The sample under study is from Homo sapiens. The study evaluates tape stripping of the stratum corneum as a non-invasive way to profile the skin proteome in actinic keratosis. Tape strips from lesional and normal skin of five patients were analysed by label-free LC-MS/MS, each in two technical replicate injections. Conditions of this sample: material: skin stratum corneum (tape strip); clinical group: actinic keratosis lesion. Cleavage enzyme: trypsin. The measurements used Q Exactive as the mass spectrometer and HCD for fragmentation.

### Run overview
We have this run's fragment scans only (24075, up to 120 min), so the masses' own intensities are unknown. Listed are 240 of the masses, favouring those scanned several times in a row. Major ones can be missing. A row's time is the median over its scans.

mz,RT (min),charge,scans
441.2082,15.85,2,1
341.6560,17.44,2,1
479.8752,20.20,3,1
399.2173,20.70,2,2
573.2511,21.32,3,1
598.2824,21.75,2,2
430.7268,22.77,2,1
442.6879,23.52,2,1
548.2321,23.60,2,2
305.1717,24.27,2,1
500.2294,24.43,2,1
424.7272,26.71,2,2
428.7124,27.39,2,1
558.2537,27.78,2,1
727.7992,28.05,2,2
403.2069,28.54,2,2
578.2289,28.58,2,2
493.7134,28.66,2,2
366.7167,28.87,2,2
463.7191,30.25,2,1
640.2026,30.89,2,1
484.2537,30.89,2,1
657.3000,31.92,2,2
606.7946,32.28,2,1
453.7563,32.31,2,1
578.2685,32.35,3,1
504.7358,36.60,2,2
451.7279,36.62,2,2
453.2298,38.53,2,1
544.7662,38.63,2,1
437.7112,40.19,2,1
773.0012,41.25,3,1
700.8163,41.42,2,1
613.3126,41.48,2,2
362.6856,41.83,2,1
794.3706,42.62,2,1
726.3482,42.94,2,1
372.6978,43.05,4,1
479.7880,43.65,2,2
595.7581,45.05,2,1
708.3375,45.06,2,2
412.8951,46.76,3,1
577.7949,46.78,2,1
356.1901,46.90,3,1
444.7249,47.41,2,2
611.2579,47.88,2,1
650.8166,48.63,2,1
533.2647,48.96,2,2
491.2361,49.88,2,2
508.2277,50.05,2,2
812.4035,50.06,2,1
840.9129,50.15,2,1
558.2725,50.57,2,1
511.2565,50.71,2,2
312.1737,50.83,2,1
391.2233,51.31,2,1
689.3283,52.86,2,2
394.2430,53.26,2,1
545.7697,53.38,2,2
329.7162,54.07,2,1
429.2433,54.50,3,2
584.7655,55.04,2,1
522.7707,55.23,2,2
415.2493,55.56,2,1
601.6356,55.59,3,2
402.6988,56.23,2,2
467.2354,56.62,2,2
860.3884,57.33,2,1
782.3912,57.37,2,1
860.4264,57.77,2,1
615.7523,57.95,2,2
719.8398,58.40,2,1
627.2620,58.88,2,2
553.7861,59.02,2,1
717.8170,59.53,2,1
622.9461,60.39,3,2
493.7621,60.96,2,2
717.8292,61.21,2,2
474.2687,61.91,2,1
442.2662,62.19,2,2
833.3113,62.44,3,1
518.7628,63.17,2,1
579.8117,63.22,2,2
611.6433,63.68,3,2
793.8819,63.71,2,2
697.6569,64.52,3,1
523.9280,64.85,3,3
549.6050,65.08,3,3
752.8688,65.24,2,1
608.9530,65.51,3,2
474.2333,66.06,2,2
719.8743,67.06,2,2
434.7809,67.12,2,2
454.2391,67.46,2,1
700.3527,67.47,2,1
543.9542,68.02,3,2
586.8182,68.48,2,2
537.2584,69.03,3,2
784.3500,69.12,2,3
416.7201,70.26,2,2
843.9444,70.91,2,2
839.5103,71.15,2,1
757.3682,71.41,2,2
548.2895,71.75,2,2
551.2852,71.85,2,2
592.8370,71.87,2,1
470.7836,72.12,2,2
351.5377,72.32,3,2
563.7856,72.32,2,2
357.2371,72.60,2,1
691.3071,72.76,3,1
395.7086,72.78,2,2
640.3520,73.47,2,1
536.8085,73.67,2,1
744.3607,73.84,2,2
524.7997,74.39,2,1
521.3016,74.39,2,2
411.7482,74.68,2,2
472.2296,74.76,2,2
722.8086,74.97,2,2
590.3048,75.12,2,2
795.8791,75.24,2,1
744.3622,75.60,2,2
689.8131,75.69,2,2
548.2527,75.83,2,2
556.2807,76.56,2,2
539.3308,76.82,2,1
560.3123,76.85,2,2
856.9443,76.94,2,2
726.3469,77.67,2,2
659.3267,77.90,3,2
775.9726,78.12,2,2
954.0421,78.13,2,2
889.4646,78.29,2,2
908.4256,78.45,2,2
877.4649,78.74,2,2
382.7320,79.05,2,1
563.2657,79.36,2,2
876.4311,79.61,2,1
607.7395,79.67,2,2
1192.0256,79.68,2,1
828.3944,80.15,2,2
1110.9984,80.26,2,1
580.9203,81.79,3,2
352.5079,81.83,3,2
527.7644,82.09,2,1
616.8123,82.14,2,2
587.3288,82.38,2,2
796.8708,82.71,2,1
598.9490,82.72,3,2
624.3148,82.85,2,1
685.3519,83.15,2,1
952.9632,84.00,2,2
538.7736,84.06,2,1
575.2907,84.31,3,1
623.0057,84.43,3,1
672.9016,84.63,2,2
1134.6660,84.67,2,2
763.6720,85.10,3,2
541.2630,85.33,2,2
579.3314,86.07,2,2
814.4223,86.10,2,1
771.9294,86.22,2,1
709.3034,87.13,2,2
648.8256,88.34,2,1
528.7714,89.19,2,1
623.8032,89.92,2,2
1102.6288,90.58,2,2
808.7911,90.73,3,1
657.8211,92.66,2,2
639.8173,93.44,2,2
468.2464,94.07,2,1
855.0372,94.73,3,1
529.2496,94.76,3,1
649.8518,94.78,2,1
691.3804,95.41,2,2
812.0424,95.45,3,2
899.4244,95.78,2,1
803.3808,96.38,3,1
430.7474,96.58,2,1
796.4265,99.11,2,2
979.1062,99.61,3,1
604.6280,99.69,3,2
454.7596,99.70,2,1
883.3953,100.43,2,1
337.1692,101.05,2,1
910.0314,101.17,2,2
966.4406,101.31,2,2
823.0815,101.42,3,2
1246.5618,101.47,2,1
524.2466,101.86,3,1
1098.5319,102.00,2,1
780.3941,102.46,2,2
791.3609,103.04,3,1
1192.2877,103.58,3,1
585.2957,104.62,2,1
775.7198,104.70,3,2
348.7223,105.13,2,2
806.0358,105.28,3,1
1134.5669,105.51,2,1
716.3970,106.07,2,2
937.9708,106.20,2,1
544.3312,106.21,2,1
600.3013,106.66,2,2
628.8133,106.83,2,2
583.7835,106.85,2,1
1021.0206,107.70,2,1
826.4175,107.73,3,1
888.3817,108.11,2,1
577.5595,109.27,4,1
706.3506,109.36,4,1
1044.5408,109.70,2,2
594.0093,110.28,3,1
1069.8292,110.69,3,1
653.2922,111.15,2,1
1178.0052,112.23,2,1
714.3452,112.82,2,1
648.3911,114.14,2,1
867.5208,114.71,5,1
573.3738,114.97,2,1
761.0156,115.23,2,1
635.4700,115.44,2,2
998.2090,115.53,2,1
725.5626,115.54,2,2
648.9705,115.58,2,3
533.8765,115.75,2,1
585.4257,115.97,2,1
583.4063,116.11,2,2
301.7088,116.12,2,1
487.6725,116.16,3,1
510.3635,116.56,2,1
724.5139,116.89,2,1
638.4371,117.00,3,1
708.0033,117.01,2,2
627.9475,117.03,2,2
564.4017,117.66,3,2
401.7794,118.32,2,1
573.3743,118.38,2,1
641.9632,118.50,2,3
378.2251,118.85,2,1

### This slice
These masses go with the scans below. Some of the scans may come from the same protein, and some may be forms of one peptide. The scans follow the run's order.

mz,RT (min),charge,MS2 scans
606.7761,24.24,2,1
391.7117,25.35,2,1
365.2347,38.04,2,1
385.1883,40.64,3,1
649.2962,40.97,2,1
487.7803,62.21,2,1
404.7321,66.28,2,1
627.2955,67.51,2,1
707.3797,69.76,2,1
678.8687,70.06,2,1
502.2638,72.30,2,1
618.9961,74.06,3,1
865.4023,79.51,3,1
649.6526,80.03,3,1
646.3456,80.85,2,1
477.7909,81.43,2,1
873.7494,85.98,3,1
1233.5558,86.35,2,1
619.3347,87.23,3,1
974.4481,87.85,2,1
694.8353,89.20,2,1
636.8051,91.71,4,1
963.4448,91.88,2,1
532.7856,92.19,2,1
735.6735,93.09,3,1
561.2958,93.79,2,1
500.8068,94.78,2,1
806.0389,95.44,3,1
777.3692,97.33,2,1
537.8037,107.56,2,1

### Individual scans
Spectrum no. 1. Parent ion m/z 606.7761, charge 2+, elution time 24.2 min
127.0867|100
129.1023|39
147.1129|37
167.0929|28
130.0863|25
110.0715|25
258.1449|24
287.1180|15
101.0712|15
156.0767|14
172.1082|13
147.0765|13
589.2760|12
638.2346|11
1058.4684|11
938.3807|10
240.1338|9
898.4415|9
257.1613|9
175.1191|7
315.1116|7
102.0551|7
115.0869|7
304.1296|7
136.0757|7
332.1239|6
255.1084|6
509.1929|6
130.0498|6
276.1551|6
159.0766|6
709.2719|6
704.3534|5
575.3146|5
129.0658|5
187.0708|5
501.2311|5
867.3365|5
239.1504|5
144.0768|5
Putative peptide: NPC[Carbamidomethyl]HEASAAQK, 0.99
Annotated peaks:
mz,ion
147.1129,y1+
575.3146,y6+
704.3534,y7+
501.2311,y9++
509.1929,b4+
638.2346,b5+
709.2719,b6+
867.3365,b8+
938.3807,b9+
129.1023,y1-H2O+
130.0863,y1-NH3+
257.1613,y2-H2O+
258.1449,y2-NH3+
101.0712,Imm-Q
102.0551,Imm-E
110.0715,Imm-H

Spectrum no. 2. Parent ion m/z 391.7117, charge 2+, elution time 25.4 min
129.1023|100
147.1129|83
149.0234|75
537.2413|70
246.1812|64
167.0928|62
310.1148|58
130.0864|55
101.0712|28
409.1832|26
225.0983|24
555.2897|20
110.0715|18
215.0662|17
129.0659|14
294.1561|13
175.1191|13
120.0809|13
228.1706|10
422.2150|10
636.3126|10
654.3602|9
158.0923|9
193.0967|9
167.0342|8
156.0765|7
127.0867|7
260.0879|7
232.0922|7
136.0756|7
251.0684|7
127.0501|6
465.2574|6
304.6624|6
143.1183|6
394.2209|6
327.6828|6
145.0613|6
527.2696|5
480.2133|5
Putative peptide: GAVH[Carbamidomethyl]DVK, 0.90
Annotated peaks:
mz,ion
147.1129,y1+
246.1812,y2+
555.2897,y4+
654.3602,y5+
327.6828,y5++
129.0659,b2+
422.2150,b4+
537.2413,b5+
636.3126,b6+
129.1023,y1-H2O+
130.0864,y1-NH3+
228.1706,y2-H2O+
101.0712,a2+
394.2209,a4+
294.1561,int(VH[Carbamidomethyl])
310.1148,int(H[Carbamidomethyl]D)
409.1832,int(VH[Carbamidomethyl]D)
110.0715,Imm-H

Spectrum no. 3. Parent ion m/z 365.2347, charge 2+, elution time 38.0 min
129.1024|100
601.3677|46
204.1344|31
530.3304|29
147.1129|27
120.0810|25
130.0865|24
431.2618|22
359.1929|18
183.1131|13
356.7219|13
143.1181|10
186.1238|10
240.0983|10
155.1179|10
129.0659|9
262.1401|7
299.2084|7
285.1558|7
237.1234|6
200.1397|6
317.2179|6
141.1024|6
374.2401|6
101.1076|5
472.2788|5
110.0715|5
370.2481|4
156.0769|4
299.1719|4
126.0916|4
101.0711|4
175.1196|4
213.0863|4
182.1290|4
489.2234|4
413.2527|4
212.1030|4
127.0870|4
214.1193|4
Putative peptide: KAVGGLGK, 0.99
Annotated peaks:
mz,ion
147.1129,y1+
204.1344,y2+
317.2179,y3+
374.2401,y4+
431.2618,y5+
530.3304,y6+
601.3677,y7+
200.1397,b2+
299.2084,b3+
413.2527,b5+
129.1024,y1-H2O+
130.0865,y1-NH3+
186.1238,y2-H2O+
182.1290,b2-H2O+
183.1131,b2-NH3+
101.1076,a1+
356.7219,parent-NH3++
214.1193,int(VGG)
285.1558,int(AVGG)

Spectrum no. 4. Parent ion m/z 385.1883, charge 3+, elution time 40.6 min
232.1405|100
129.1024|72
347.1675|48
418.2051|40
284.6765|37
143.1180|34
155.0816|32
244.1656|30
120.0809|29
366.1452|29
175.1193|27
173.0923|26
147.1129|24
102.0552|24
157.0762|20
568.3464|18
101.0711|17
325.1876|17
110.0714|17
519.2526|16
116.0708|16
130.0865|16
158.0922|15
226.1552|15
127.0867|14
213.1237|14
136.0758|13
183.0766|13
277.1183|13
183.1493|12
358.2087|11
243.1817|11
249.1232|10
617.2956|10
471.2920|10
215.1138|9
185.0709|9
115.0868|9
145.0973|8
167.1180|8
Putative peptide: KFEETTADGR, 0.99
Annotated peaks:
mz,ion
175.1193,y1+
232.1405,y2+
347.1675,y3+
418.2051,y4+
519.2526,y5+
158.0922,y1-NH3+
215.1138,y2-NH3+
617.2956,b5-H2O+
102.0552,Imm-E
120.0809,Imm-F

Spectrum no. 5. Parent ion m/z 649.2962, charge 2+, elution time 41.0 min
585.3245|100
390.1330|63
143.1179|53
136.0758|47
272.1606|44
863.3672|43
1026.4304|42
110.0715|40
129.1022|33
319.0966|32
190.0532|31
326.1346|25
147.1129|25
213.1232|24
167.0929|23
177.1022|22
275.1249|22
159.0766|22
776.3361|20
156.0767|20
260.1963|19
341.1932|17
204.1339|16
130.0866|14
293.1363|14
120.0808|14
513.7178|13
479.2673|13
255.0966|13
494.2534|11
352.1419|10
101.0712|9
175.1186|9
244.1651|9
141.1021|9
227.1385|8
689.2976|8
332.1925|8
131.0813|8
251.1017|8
Putative peptide: TGIYSSTSC[Carbamidomethyl]H[Carbamidomethyl]K, 0.75
Annotated peaks:
mz,ion
147.1129,y1+
341.1932,y2+
689.2976,y5+
776.3361,y6+
863.3672,y7+
1026.4304,y8+
513.7178,y8++
159.0766,b2+
272.1606,b3+
129.1022,y1-H2O+
130.0866,y1-NH3+
131.0813,a2+
244.1651,a3+
110.0715,Imm-H
136.0758,Imm-Y

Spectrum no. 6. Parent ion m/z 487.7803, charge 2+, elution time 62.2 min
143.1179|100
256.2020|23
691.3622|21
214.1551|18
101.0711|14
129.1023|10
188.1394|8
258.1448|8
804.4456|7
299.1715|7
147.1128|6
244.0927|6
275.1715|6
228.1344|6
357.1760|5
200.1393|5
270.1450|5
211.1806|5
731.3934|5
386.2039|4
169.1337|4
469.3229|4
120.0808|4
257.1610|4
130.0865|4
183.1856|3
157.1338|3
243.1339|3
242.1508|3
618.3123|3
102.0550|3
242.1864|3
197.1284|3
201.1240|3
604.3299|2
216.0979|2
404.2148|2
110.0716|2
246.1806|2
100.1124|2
Putative peptide: [Carbamidomethyl]-IISSIEQK, 0.90
Annotated peaks:
mz,ion
147.1128,y1+
275.1715,y2+
404.2148,y3+
604.3299,y5+
691.3622,y6+
804.4456,y7+
129.1023,y1-H2O+
130.0865,y1-NH3+
257.1610,y2-H2O+
258.1448,y2-NH3+
386.2039,y3-H2O+
143.1179,a1+
256.2020,a2+
201.1240,int(IS)
243.1339,int(IE)
101.0711,Imm-Q
102.0550,Imm-E

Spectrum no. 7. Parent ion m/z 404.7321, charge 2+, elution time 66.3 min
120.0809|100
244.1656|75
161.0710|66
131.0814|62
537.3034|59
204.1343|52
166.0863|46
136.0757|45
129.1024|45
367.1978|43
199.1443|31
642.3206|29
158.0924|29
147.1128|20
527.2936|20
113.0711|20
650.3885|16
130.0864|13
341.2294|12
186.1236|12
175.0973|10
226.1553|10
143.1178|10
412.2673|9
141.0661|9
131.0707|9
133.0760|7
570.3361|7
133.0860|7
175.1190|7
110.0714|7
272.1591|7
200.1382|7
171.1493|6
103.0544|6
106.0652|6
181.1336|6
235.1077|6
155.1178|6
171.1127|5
Putative peptide: [Carbamidomethyl]-TLGLYGK, 0.85
Annotated peaks:
mz,ion
147.1128,y1+
204.1343,y2+
367.1978,y3+
537.3034,y5+
650.3885,y6+
272.1591,b2+
129.1024,y1-H2O+
130.0864,y1-NH3+
186.1236,y2-H2O+
131.0814,a1+
244.1656,a2+
143.1178,int(LG-CO)
171.1127,int(LG)
136.0757,Imm-Y

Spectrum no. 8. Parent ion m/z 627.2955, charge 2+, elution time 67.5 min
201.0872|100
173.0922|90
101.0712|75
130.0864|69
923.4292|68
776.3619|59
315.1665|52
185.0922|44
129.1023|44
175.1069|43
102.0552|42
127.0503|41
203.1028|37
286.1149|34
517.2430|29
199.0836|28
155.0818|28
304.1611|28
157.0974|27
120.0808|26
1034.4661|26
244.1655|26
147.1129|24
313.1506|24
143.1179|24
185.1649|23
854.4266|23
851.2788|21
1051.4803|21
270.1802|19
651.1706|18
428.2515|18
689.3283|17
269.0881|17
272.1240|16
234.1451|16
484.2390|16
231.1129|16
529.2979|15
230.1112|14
Putative peptide: TTQFSC[Carbamidomethyl]TLGE[Dehydrated]K, 0.90
Annotated peaks:
mz,ion
147.1129,y1+
315.1665,y3+
428.2515,y4+
529.2979,y5+
689.3283,y6+
776.3619,y7+
923.4292,y8+
1051.4803,y9+
203.1028,b2+
129.1023,y1-H2O+
130.0864,y1-NH3+
1034.4661,y9-NH3+
517.2430,y9-H2O++
185.0922,b2-H2O+
313.1506,b3-H2O+
175.1069,a2+
101.0712,Imm-Q
120.0808,Imm-F

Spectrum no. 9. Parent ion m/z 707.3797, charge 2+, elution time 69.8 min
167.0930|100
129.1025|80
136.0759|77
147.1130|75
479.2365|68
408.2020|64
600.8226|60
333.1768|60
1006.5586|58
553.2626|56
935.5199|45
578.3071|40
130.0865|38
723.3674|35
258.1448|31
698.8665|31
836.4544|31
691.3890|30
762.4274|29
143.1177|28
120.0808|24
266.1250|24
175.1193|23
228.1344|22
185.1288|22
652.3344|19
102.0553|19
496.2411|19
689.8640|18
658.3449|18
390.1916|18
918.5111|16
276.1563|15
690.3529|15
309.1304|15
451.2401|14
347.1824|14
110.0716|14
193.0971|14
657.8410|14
Putative peptide: VNH[Carbamidomethyl]AVLAVGYGEK, 0.90
Annotated peaks:
mz,ion
147.1130,y1+
276.1563,y2+
333.1768,y3+
496.2411,y4+
553.2626,y5+
652.3344,y6+
723.3674,y7+
836.4544,y8+
935.5199,y9+
1006.5586,y10+
600.8226,y11++
657.8410,y12++
408.2020,b3+
479.2365,b4+
578.3071,b5+
691.3890,b6+
762.4274,b7+
918.5111,b9+
129.1025,y1-H2O+
130.0865,y1-NH3+
258.1448,y2-H2O+
390.1916,b3-H2O+
451.2401,a4+
698.8665,parent-NH3++
185.1288,int(LA)
228.1344,int(AVG)
266.1250,int(H[Carbamidomethyl]A)
309.1304,int(NH[Carbamidomethyl])
102.0553,Imm-E
110.0716,Imm-H
136.0759,Imm-Y
658.3449,y12++ isotope

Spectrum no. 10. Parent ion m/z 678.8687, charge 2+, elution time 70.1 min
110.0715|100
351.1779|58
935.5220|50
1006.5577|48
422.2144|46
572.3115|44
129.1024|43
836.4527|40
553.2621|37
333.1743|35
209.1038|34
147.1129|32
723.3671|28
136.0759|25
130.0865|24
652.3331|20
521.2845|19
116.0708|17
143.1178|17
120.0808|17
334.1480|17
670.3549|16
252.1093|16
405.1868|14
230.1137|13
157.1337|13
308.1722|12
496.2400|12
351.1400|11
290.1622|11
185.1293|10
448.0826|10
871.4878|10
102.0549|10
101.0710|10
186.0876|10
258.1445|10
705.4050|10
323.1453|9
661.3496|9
Against scan 9, the neutral mass is about 57.02 Da lighter. The peaks in common include that scan's y3+, y4+, y5+, y6+, y7+, y8+, y9+ and y10+. Moved by the same mass, divided by the ion's charge: that scan's b3+ to 351.1779, b4+ to 422.2144, b5+ to 521.2845, b7+ to 705.4050, y11++ to 572.3115.
Putative peptide: VNHAVLAVGYGEK, 0.99
Annotated peaks:
mz,ion
147.1129,y1+
333.1743,y3+
496.2400,y4+
553.2621,y5+
652.3331,y6+
723.3671,y7+
836.4527,y8+
935.5220,y9+
1006.5577,y10+
572.3115,y11++
351.1779,b3+
422.2144,b4+
521.2845,b5+
705.4050,b7+
129.1024,y1-H2O+
130.0865,y1-NH3+
258.1445,y2-H2O+
334.1480,b3-NH3+
405.1868,b4-NH3+
670.3549,parent-NH3++
157.1337,int(LA-CO)
185.1293,int(LA)
209.1038,int(HA)
252.1093,int(NH)
308.1722,int(HAV)
323.1453,int(NHA)
102.0549,Imm-E
110.0715,Imm-H
136.0759,Imm-Y

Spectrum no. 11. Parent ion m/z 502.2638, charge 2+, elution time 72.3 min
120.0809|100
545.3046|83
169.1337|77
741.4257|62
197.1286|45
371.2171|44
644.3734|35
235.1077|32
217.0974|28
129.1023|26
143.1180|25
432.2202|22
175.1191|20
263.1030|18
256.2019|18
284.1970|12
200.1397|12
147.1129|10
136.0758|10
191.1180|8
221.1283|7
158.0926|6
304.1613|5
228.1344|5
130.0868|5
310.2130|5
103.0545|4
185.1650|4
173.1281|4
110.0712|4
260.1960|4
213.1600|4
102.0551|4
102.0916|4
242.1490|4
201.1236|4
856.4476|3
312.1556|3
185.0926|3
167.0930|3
Putative peptide: FDPVIQER, 0.99
Annotated peaks:
mz,ion
175.1191,y1+
304.1613,y2+
432.2202,y3+
545.3046,y4+
644.3734,y5+
741.4257,y6+
371.2171,y6++
856.4476,y7+
263.1030,b2+
158.0926,y1-NH3+
235.1077,a2+
169.1337,int(PV-CO)
185.1650,int(VI-CO)
197.1286,int(PV)
213.1600,int(VI)
242.1490,int(IQ)
310.2130,int(PVI)
312.1556,int(DPV)
102.0551,Imm-E
120.0809,Imm-F

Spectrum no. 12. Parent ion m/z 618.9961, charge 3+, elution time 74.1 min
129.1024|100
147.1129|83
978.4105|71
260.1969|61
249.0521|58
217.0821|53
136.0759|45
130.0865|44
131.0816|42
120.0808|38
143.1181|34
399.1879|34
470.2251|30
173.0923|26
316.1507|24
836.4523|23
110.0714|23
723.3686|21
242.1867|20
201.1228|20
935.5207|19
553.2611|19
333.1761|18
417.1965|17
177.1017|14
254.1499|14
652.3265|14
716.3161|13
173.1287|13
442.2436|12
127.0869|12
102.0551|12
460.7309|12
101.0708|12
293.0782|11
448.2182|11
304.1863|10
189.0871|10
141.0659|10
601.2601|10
Putative peptide: [Carbamidomethyl]-TPDKVNHAVLAVGYGEK, 0.25; or TPDKVNH[Carbamidomethyl]AVLAVGYGEK, 0.10
Annotated peaks, taking the likeliest candidate:
mz,ion
147.1129,y1+
333.1761,y3+
553.2611,y5+
652.3265,y6+
723.3686,y7+
836.4523,y8+
935.5207,y9+
460.7309,b8++
129.1024,y1-H2O+
130.0865,y1-NH3+
316.1507,y3-NH3+
131.0816,a1+
102.0551,Imm-E
110.0714,Imm-H
136.0759,Imm-Y

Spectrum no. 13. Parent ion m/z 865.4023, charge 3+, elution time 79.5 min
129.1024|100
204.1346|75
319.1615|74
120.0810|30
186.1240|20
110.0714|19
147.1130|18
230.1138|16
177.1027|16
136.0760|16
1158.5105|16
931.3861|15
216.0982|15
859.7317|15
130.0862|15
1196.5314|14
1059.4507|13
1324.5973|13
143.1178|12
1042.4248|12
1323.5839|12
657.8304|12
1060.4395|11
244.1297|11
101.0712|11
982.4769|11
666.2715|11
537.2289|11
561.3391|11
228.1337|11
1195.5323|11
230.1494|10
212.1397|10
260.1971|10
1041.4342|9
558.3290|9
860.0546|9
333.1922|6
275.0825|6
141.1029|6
Putative peptide: KTQTVC[Carbamidomethyl]NFTDGALVQHQEW[Dioxidation]DGK, 0.90
Annotated peaks:
mz,ion
147.1130,y1+
204.1346,y2+
319.1615,y3+
537.2289,y4+
666.2715,y5+
931.3861,y7+
1059.4507,y8+
1158.5105,y9+
230.1494,b2+
558.3290,b5+
1195.5323,b10+
1323.5839,b12+
129.1024,y1-H2O+
130.0862,y1-NH3+
186.1240,y2-H2O+
1041.4342,y8-H2O+
1042.4248,y8-NH3+
212.1397,b2-H2O+
859.7317,parent-NH3+++
228.1337,int(VQ)
230.1138,int(TQ)
275.0825,int(C[Carbamidomethyl]N)
101.0712,Imm-Q
110.0714,Imm-H
120.0810,Imm-F
1196.5314,b10+ isotope
1324.5973,b12+ isotope

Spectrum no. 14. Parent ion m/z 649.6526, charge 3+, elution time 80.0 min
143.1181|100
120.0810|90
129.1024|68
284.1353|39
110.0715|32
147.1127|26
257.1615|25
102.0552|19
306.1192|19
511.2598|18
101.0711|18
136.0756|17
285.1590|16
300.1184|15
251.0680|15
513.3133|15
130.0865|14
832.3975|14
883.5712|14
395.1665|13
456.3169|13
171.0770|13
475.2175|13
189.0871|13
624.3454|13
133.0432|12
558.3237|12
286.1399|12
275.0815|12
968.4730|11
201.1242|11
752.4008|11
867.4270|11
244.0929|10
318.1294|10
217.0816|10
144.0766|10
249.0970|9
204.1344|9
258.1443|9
Against scan 13, the neutral mass is about 647.25 Da lighter. Shared peaks include scan 13's b5+. Shifted by that mass: that scan's y7+ to 284.1353 (y2+ here), y9+ to 511.2598 (y4+ here).
Putative peptide: KTQTVC[Carbamidomethyl]NFTDGALVQHQ, 0.99
Annotated peaks:
mz,ion
284.1353,y2+
511.2598,y4+
624.3454,y5+
752.4008,y7+
867.4270,y8+
968.4730,y9+
558.3237,b5+
832.3975,b7+
395.1665,y3-NH3+
244.0929,int(DGA)
101.0711,Imm-Q
110.0715,Imm-H
120.0810,Imm-F
133.0432,Imm-C(cam)

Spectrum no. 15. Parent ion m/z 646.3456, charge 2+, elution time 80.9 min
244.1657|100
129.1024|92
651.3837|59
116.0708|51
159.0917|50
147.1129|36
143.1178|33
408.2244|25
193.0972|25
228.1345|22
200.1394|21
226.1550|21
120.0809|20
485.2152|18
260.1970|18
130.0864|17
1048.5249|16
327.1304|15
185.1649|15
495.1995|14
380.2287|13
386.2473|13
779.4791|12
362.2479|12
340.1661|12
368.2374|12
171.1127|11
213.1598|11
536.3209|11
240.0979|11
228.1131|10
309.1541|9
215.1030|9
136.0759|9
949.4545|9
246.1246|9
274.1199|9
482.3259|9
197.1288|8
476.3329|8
Putative peptide: [Gln->pyro-Glu]-QQSWKPPNVPK, 0.99
Annotated peaks:
mz,ion
147.1129,y1+
244.1657,y2+
651.3837,y6+
779.4791,y7+
240.0979,b2+
327.1304,b3+
949.4545,b8+
1048.5249,b9+
129.1024,y1-H2O+
130.0864,y1-NH3+
226.1550,y2-H2O+
495.1995,b4-H2O+
309.1541,int(PPN)
408.2244,int(PPNV)
159.0917,Imm-W

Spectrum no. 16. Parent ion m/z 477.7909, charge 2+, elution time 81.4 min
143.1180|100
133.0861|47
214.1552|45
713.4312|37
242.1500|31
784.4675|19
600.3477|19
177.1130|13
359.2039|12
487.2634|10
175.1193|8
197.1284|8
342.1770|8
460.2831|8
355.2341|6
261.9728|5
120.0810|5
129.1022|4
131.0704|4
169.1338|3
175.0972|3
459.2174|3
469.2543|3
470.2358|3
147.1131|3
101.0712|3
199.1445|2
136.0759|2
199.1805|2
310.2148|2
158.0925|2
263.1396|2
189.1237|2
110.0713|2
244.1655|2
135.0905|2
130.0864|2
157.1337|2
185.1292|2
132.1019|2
Putative peptide: [Carbamidomethyl]-LALIQPSR, 0.85
Annotated peaks:
mz,ion
175.1193,y1+
359.2039,y3+
487.2634,y4+
600.3477,y5+
713.4312,y6+
784.4675,y7+
242.1500,b2+
355.2341,b3+
158.0925,y1-NH3+
342.1770,y3-NH3+
469.2543,y4-H2O+
470.2358,y4-NH3+
143.1180,a1+
214.1552,a2+
157.1337,int(AL-CO)
185.1292,int(AL)
101.0712,Imm-Q

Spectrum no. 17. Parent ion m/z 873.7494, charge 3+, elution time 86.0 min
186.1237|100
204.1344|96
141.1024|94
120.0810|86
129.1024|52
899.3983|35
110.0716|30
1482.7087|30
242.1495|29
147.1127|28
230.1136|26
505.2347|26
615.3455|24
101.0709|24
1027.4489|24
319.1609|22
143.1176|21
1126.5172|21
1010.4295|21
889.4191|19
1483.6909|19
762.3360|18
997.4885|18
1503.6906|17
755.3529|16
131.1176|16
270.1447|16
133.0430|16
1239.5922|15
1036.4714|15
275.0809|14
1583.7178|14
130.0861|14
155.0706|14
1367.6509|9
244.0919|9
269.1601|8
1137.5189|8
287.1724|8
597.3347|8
Relative to scan 13, the neutral mass is about 25.04 Da heavier. Shared peaks include scan 13's y1+, y2+ and y3+.
Putative peptide: [Carbamidomethyl]-KTQTVC[Carbamidomethyl]NFTDGALVQHQEWDGK, 0.90
Annotated peaks:
mz,ion
147.1127,y1+
204.1344,y2+
319.1609,y3+
505.2347,y4+
762.3360,y6+
899.3983,y7+
1027.4489,y8+
1126.5172,y9+
1239.5922,y10+
1367.6509,y12+
1482.7087,y13+
1583.7178,y14+
186.1237,b1+
287.1724,b2+
615.3455,b5+
889.4191,b7+
1036.4714,b8+
1137.5189,b9+
129.1024,y1-H2O+
130.0861,y1-NH3+
1010.4295,y8-NH3+
269.1601,b2-H2O+
270.1447,b2-NH3+
597.3347,b5-H2O+
230.1136,int(TQ)
242.1495,int(GAL)
244.0919,int(DGA)
275.0809,int(C[Carbamidomethyl]N)
101.0709,Imm-Q
110.0716,Imm-H
120.0810,Imm-F
133.0430,Imm-C(cam)

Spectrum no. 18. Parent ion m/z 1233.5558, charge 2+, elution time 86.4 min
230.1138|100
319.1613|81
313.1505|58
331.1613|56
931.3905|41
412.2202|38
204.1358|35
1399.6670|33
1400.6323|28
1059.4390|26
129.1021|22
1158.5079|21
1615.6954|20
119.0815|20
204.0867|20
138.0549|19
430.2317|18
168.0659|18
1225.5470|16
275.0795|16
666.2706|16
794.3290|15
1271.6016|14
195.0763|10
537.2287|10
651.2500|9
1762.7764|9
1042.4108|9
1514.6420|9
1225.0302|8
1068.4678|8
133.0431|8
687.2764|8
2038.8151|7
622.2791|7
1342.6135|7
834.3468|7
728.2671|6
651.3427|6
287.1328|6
Compared with scan 13, the neutral mass is about 128.09 Da lighter. Shared peaks include scan 13's y2+, y3+, y4+, y5+, y7+, y8+ and y9+. Moved by the same mass: that scan's b5+ to 430.2317 (b4+ here).
Putative peptide: TQTVC[Carbamidomethyl]NFTDGALVQHQEW[Dioxidation]DGK, 0.90
Annotated peaks:
mz,ion
204.1358,y2+
319.1613,y3+
537.2287,y4+
666.2706,y5+
794.3290,y6+
931.3905,y7+
1059.4390,y8+
1158.5079,y9+
1271.6016,y10+
1342.6135,y11+
1399.6670,y12+
1762.7764,y15+
1068.4678,y18++
230.1138,b2+
331.1613,b3+
430.2317,b4+
129.1021,y1-H2O+
1042.4108,y8-NH3+
313.1505,b3-H2O+
412.2202,b4-H2O+
687.2764,b6-NH3+
834.3468,b7-NH3+
1225.0302,parent-NH3++
275.0795,int(C[Carbamidomethyl]N)
133.0431,Imm-C(cam)

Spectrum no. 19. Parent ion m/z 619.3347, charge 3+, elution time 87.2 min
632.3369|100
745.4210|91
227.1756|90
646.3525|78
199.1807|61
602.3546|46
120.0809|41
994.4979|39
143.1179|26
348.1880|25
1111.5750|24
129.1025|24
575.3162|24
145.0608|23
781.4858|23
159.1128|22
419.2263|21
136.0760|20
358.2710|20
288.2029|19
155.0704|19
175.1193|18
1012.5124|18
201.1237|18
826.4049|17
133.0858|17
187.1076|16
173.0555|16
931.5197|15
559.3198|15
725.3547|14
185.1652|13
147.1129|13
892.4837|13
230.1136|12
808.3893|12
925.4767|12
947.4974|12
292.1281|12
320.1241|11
Putative peptide: EVRPQDTVSVIGGVAGGSK, 0.99
Annotated peaks:
mz,ion
147.1129,y1+
348.1880,y4+
419.2263,y5+
575.3162,y7+
632.3369,y8+
745.4210,y9+
931.5197,y11+
725.3547,b6+
826.4049,b7+
925.4767,b8+
1012.5124,b9+
1111.5750,b10+
129.1025,y1-H2O+
808.3893,b7-H2O+
994.4979,b9-H2O+
201.1237,a2+

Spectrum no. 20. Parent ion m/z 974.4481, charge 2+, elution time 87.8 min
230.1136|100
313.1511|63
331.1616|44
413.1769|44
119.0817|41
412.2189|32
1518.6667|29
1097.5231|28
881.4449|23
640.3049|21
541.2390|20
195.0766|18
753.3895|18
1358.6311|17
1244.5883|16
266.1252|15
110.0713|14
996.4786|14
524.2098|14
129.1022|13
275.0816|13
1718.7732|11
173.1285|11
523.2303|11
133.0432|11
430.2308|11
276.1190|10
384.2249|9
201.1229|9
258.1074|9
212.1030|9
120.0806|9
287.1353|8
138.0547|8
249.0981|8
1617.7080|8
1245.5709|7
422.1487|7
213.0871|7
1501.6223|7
Relative to scan 18, this peptide measures about 518.22 Da lighter. The peaks in common include scan 18's b2+, b3+ and b4+. Moved by the same mass: scan 18's y6+ to 276.1190 (y2+ here), y7+ to 413.1769 (y3+ here), y9+ to 640.3049 (y5+ here), y10+ to 753.3895 (y6+ here), y12+ to 881.4449 (y8+ here).
Putative peptide: TQTVC[Carbamidomethyl]NFTDGALVQHQE, 0.99
Annotated peaks:
mz,ion
276.1190,y2+
413.1769,y3+
541.2390,y4+
640.3049,y5+
753.3895,y6+
881.4449,y8+
996.4786,y9+
1097.5231,y10+
1244.5883,y11+
1358.6311,y12+
1518.6667,y13+
1718.7732,y15+
230.1136,b2+
331.1616,b3+
430.2308,b4+
258.1074,y2-H2O+
523.2303,y4-H2O+
524.2098,y4-NH3+
1501.6223,y13-NH3+
212.1030,b2-H2O+
213.0871,b2-NH3+
313.1511,b3-H2O+
412.2189,b4-H2O+
173.1285,int(TV-CO)
201.1229,int(TV)
266.1252,int(QH)
275.0816,int(C[Carbamidomethyl]N)
422.1487,int(C[Carbamidomethyl]NF)
110.0713,Imm-H
120.0806,Imm-F
133.0432,Imm-C(cam)

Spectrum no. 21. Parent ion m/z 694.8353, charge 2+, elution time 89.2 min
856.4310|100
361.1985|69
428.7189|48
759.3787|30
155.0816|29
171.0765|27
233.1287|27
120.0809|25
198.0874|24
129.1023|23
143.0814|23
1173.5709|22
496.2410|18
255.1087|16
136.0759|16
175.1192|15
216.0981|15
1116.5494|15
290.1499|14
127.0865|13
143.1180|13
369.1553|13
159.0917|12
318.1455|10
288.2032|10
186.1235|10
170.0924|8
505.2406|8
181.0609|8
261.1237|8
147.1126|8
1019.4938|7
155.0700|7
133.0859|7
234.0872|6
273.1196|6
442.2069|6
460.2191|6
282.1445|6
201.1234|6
Putative peptide: [Carbamidomethyl]-GTGPYPPSVDWR, 0.65
Annotated peaks:
mz,ion
175.1192,y1+
361.1985,y2+
759.3787,y6+
856.4310,y7+
428.7189,y7++
1019.4938,y8+
1116.5494,y9+
1173.5709,y10+
216.0981,b2+
273.1196,b3+
198.0874,b2-H2O+
255.1087,b3-H2O+
127.0865,int(GP-CO)
155.0816,int(GP)
233.1287,int(PY-CO)
261.1237,int(PY)
282.1445,int(PPS)
318.1455,int(GPY)
496.2410,int(PPSVD)
136.0759,Imm-Y
159.0917,Imm-W

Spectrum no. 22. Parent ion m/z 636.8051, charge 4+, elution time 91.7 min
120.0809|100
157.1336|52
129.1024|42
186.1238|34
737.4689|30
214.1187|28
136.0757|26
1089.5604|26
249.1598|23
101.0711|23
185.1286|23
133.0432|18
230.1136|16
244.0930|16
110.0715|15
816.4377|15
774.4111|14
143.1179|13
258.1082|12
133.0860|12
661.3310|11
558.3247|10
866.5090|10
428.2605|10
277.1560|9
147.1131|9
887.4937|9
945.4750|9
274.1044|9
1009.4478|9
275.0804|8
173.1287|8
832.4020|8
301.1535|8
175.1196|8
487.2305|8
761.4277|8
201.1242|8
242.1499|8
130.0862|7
Putative peptide: KTQTVC[Carbamidomethyl]NFTDGALVQHQEWD[Dehydrated]GK, 0.30
Annotated peaks:
mz,ion
147.1131,y1+
301.1535,y3+
487.2305,y4+
1009.4478,y8+
558.3247,b5+
832.4020,b7+
129.1024,y1-H2O+
130.0862,y1-NH3+
186.1238,y2-H2O+
242.1499,int(GAL)
244.0930,int(DGA)
274.1044,int(TDG)
101.0711,Imm-Q
110.0715,Imm-H
120.0809,Imm-F
133.0432,Imm-C(cam)

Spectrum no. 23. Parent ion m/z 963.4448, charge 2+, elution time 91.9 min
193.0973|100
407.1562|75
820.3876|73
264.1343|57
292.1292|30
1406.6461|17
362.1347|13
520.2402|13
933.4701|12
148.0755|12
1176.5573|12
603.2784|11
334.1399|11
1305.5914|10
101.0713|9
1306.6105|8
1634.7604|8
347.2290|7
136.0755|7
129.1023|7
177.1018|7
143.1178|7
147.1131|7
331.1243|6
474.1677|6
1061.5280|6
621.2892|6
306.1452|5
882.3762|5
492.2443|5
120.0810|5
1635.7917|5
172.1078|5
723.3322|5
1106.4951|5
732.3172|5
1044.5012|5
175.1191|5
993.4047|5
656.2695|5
Putative peptide: [Carbamidomethyl]-YADLTEDQLPSC[Carbamidomethyl]ESLK, 0.70
Annotated peaks:
mz,ion
147.1131,y1+
347.2290,y3+
723.3322,y6+
820.3876,y7+
933.4701,y8+
1061.5280,y9+
1176.5573,y10+
1305.5914,y11+
1406.6461,y12+
1634.7604,y14+
292.1292,b2+
407.1562,b3+
520.2402,b4+
621.2892,b5+
1106.4951,b9+
129.1023,y1-H2O+
1044.5012,y9-NH3+
603.2784,b5-H2O+
732.3172,b6-H2O+
193.0973,a1+
264.1343,a2+
492.2443,a4+
474.1677,int(PSC[Carbamidomethyl]E)
101.0713,Imm-Q
136.0755,Imm-Y

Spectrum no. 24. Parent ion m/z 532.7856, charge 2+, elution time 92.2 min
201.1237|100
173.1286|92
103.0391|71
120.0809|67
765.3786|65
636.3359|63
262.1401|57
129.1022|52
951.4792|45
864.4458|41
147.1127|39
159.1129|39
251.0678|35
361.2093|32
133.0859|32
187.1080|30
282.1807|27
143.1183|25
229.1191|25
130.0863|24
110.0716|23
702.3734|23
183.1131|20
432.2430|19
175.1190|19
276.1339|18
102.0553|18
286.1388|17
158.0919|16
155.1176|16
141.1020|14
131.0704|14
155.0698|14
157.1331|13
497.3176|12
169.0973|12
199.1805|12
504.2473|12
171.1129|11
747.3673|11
Putative peptide: LSVEGFAVDK, 0.99
Annotated peaks:
mz,ion
147.1127,y1+
262.1401,y2+
361.2093,y3+
432.2430,y4+
636.3359,y6+
765.3786,y7+
864.4458,y8+
951.4792,y9+
201.1237,b2+
129.1022,y1-H2O+
130.0863,y1-NH3+
747.3673,y7-H2O+
183.1131,b2-H2O+
282.1807,b3-H2O+
173.1286,a2+
143.1183,int(AV-CO)
159.1129,int(SV-CO)
169.0973,int(SV-H2O)
171.1129,int(AV)
187.1080,int(SV)
229.1191,int(VE)
276.1339,int(GFA)
286.1388,int(VEG)
102.0553,Imm-E
120.0809,Imm-F

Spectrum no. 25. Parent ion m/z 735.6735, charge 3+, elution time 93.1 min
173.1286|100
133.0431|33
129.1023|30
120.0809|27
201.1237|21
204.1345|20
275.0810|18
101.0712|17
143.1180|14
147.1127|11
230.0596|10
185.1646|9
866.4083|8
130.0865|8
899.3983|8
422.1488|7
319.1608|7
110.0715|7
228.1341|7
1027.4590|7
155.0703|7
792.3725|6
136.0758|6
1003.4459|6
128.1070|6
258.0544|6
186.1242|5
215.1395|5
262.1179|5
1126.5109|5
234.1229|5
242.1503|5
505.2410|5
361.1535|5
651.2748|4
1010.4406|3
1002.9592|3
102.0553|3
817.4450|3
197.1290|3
Relative to scan 17, the neutral mass is about 414.23 Da lighter. Recurring here: that scan's y1+, y2+, y3+, y4+, y7+ and y8+. Shifted by that mass: scan 17's b5+ to 201.1237 (b2+ here).
Putative peptide: TVC[Carbamidomethyl]NFTDGALVQHQEWDGK, 0.99
Annotated peaks:
mz,ion
147.1127,y1+
204.1345,y2+
319.1608,y3+
505.2410,y4+
899.3983,y7+
1027.4590,y8+
792.3725,y14++
201.1237,b2+
361.1535,b3+
129.1023,y1-H2O+
130.0865,y1-NH3+
186.1242,y2-H2O+
1010.4406,y8-NH3+
173.1286,a2+
228.1341,int(VQ)
234.1229,int(NF-CO)
242.1503,int(GAL)
262.1179,int(NF)
275.0810,int(C[Carbamidomethyl]N)
422.1488,int(C[Carbamidomethyl]NF)
101.0712,Imm-Q
102.0553,Imm-E
110.0715,Imm-H
120.0809,Imm-F
133.0431,Imm-C(cam)

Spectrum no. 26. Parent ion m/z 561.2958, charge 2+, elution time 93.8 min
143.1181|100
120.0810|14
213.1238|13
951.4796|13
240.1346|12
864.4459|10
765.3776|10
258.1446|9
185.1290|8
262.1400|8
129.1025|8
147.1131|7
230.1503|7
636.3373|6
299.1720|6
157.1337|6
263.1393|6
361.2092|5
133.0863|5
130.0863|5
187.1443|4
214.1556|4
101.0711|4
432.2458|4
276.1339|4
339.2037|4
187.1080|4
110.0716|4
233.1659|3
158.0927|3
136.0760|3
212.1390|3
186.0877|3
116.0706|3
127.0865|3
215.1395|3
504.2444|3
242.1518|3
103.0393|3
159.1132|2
Relative to scan 24, this peptide measures about 57.02 Da heavier. Recurring here: scan 24's y1+, y2+, y3+, y4+, y6+, y7+, y8+ and y9+. Shifted by that mass: scan 24's b2+ to 258.1446.
Putative peptide: [Carbamidomethyl]-LSVEGFAVDK, 0.85
Annotated peaks:
mz,ion
147.1131,y1+
262.1400,y2+
361.2092,y3+
432.2458,y4+
636.3373,y6+
765.3776,y7+
864.4459,y8+
951.4796,y9+
258.1446,b2+
129.1025,y1-H2O+
130.0863,y1-NH3+
240.1346,b2-H2O+
339.2037,b3-H2O+
143.1181,a1+
230.1503,a2+
159.1132,int(SV-CO)
187.1080,int(SV)
276.1339,int(GFA)
120.0810,Imm-F

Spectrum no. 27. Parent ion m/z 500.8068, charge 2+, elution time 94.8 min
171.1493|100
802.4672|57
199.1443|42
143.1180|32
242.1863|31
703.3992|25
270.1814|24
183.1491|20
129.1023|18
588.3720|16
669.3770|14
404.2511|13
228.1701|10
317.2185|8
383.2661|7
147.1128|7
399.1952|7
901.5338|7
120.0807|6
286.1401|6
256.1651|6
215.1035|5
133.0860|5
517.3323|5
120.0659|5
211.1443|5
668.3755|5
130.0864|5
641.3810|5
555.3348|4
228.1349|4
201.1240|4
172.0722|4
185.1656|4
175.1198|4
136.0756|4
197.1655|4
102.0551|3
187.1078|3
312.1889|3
Putative peptide: VVVDALSGLK, 0.99
Annotated peaks:
mz,ion
147.1128,y1+
317.2185,y3+
404.2511,y4+
517.3323,y5+
588.3720,y6+
703.3992,y7+
802.4672,y8+
901.5338,y9+
199.1443,b2+
129.1023,y1-H2O+
130.0864,y1-NH3+
242.1863,y2-H2O+
171.1493,a2+
187.1078,int(VD-CO)
201.1240,int(LS)
215.1035,int(VD)
286.1401,int(VDA)

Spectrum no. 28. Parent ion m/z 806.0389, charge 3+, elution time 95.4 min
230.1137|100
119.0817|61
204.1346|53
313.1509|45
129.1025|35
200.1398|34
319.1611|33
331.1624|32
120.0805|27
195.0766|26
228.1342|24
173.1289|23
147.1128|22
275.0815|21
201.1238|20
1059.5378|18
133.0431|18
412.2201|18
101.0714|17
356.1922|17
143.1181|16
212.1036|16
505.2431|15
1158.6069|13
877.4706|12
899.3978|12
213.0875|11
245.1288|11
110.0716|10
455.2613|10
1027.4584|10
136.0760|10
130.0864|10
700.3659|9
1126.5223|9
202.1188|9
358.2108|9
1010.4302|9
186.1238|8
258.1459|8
Putative peptide: TQTVC[Carbamidomethyl]NFTD[Dehydrated]GALVQHQEWDGK, 0.35; or TQTVC[Carbamidomethyl]NFT[Dehydrated]DGALVQHQEWDGK, 0.05
Annotated peaks, taking the likeliest candidate:
mz,ion
147.1128,y1+
204.1346,y2+
319.1611,y3+
505.2431,y4+
899.3978,y7+
1027.4584,y8+
1126.5223,y9+
230.1137,b2+
331.1624,b3+
129.1025,y1-H2O+
130.0864,y1-NH3+
186.1238,y2-H2O+
1010.4302,y8-NH3+
212.1036,b2-H2O+
213.0875,b2-NH3+
313.1509,b3-H2O+
412.2201,b4-H2O+
202.1188,a2+
173.1289,int(TV-CO)
200.1398,int(VQ-CO)
201.1238,int(TV)
228.1342,int(VQ)
275.0815,int(C[Carbamidomethyl]N)
101.0714,Imm-Q
110.0716,Imm-H
120.0805,Imm-F
133.0431,Imm-C(cam)

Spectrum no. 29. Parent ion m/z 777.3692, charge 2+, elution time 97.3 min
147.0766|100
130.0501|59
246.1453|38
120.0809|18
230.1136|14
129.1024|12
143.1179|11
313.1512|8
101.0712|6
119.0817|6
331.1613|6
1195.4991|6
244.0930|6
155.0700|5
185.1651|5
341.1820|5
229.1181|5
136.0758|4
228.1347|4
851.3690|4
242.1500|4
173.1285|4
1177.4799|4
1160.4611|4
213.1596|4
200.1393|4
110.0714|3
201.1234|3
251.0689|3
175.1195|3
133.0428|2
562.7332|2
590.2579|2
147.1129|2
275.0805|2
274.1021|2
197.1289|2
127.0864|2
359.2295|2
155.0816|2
Against scan 20, the neutral mass is about 394.16 Da lighter. The peaks in common include that scan's b2+ and b3+. Moved by the same mass: scan 20's y4+ to 147.0766 (y1+ here), y5+ to 246.1453 (y2+ here), y6+ to 359.2295 (y3+ here).
Putative peptide: TQTVC[Carbamidomethyl]NFTDGALVQ, 0.99
Annotated peaks:
mz,ion
147.0766,y1+
246.1453,y2+
359.2295,y3+
230.1136,b2+
331.1613,b3+
590.2579,b5+
851.3690,b7+
1195.4991,b11+
130.0501,y1-NH3+
228.1347,y2-H2O+
229.1181,y2-NH3+
313.1512,b3-H2O+
173.1285,int(TV-CO)
185.1651,int(LV-CO)
201.1234,int(TV)
213.1596,int(LV)
242.1500,int(GAL)
244.0930,int(DGA)
274.1021,int(TDG)
275.0805,int(C[Carbamidomethyl]N)
101.0712,Imm-Q
120.0809,Imm-F
133.0428,Imm-C(cam)

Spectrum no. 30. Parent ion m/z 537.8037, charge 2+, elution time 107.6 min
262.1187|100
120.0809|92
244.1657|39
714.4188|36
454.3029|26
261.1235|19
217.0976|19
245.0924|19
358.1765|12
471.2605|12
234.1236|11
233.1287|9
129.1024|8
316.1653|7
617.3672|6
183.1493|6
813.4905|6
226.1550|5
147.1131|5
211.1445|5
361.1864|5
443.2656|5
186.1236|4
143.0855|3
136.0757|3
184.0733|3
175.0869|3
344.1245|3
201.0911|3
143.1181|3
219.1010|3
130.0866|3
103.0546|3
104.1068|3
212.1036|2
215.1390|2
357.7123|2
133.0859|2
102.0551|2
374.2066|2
Putative peptide: FNVPYPLPK, 0.99
Annotated peaks:
mz,ion
147.1131,y1+
244.1657,y2+
454.3029,y4+
617.3672,y5+
714.4188,y6+
357.7123,y6++
813.4905,y7+
262.1187,b2+
361.1864,b3+
129.1024,y1-H2O+
130.0866,y1-NH3+
226.1550,y2-H2O+
245.0924,b2-NH3+
234.1236,a2+
183.1493,int(PL-CO)
211.1445,int(PL)
233.1287,int(PY-CO)
261.1235,int(PY)
358.1765,int(PYP)
374.2066,int(YPL)
471.2605,int(PYPL)
120.0809,Imm-F
136.0757,Imm-Y

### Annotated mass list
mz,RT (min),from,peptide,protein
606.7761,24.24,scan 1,NPC[Carbamidomethyl]HEASAAQK,DCD
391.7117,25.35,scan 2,GAVH[Carbamidomethyl]DVK,DCD
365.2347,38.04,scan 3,KAVGGLGK,DCD
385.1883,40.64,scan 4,KFEETTADGR,FABP5
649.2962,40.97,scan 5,TGIYSSTSC[Carbamidomethyl]H[Carbamidomethyl]K (uncertain),"CTSH, if the peptide is right"
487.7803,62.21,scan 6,[Carbamidomethyl]-IISSIEQK,YWHAE
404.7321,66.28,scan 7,[Carbamidomethyl]-TLGLYGK,GSTP1 (or a close relative)
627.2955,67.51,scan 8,TTQFSC[Carbamidomethyl]TLGE[Dehydrated]K,FABP5
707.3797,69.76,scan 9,VNH[Carbamidomethyl]AVLAVGYGEK,CTSH
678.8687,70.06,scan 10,VNHAVLAVGYGEK,CTSH
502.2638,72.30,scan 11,FDPVIQER,CKMT1A
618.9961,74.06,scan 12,[Carbamidomethyl]-TPDKVNHAVLAVGYGEK (only a guess),"CTSH, if the peptide is right"
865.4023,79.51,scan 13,KTQTVC[Carbamidomethyl]NFTDGALVQHQEW[Dioxidation]DGK,FABP5
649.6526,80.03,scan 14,KTQTVC[Carbamidomethyl]NFTDGALVQHQ,FABP5
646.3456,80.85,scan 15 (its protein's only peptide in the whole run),[Gln->pyro-Glu]-QQSWKPPNVPK,LCE6A (rests on one peptide)
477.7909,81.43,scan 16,[Carbamidomethyl]-LALIQPSR,PSPH
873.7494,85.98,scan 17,[Carbamidomethyl]-KTQTVC[Carbamidomethyl]NFTDGALVQHQEWDGK,FABP5
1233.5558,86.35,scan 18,TQTVC[Carbamidomethyl]NFTDGALVQHQEW[Dioxidation]DGK,FABP5 (or a close relative)
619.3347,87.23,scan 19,EVRPQDTVSVIGGVAGGSK,NPEPPS
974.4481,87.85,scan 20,TQTVC[Carbamidomethyl]NFTDGALVQHQE,FABP5 (or a close relative)
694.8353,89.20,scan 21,[Carbamidomethyl]-GTGPYPPSVDWR (uncertain),"CTSH, if the peptide is right"
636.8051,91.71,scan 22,KTQTVC[Carbamidomethyl]NFTDGALVQHQEWD[Dehydrated]GK (only a guess),"FABP5, if the peptide is right"
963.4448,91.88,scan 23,[Carbamidomethyl]-YADLTEDQLPSC[Carbamidomethyl]ESLK (uncertain),"PGAM1, if the peptide is right"
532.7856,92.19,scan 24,LSVEGFAVDK,NPEPPS
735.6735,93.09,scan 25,TVC[Carbamidomethyl]NFTDGALVQHQEWDGK,FABP5 (or a close relative)
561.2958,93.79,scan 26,[Carbamidomethyl]-LSVEGFAVDK,NPEPPS
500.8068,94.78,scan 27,VVVDALSGLK,CKMT1A
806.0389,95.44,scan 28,TQTVC[Carbamidomethyl]NFTD[Dehydrated]GALVQHQEWDGK (only a guess),"FABP5 (or a close relative), if the peptide is right"
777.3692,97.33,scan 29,TQTVC[Carbamidomethyl]NFTDGALVQ,FABP5 (or a close relative)
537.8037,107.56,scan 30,FNVPYPLPK,NPEPPS (or a close relative)

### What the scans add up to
- Scans 1, 2 and 3: 3 peptides of Dermcidin (DCD, P81605). These scans cover residues 32-42, 75-82 and 97-103 of its 110 residues.
- Scans 4, 8, 13, 14, 17, 18, 20, 25 and 29: 8 peptides of Fatty acid-binding protein 5 (FABP5, Q01469). These scans cover residues 62-103 of its 135 residues. 4 of the peptides could also come from a close relative. Scans 22 and 28 may belong here too.
- Scans 11 and 27: 2 peptides of Creatine kinase U-type, mitochondrial (CKMT1A, P12532). These scans cover residues 122-129 and 190-199 of its 417 residues.
- Scans 19, 24, 26 and 30: 3 peptides of Puromycin-sensitive aminopeptidase (NPEPPS, P55786). These scans cover residues 296-304, 803-821 and 854-863 of its 919 residues. 1 of the peptides could also come from a close relative.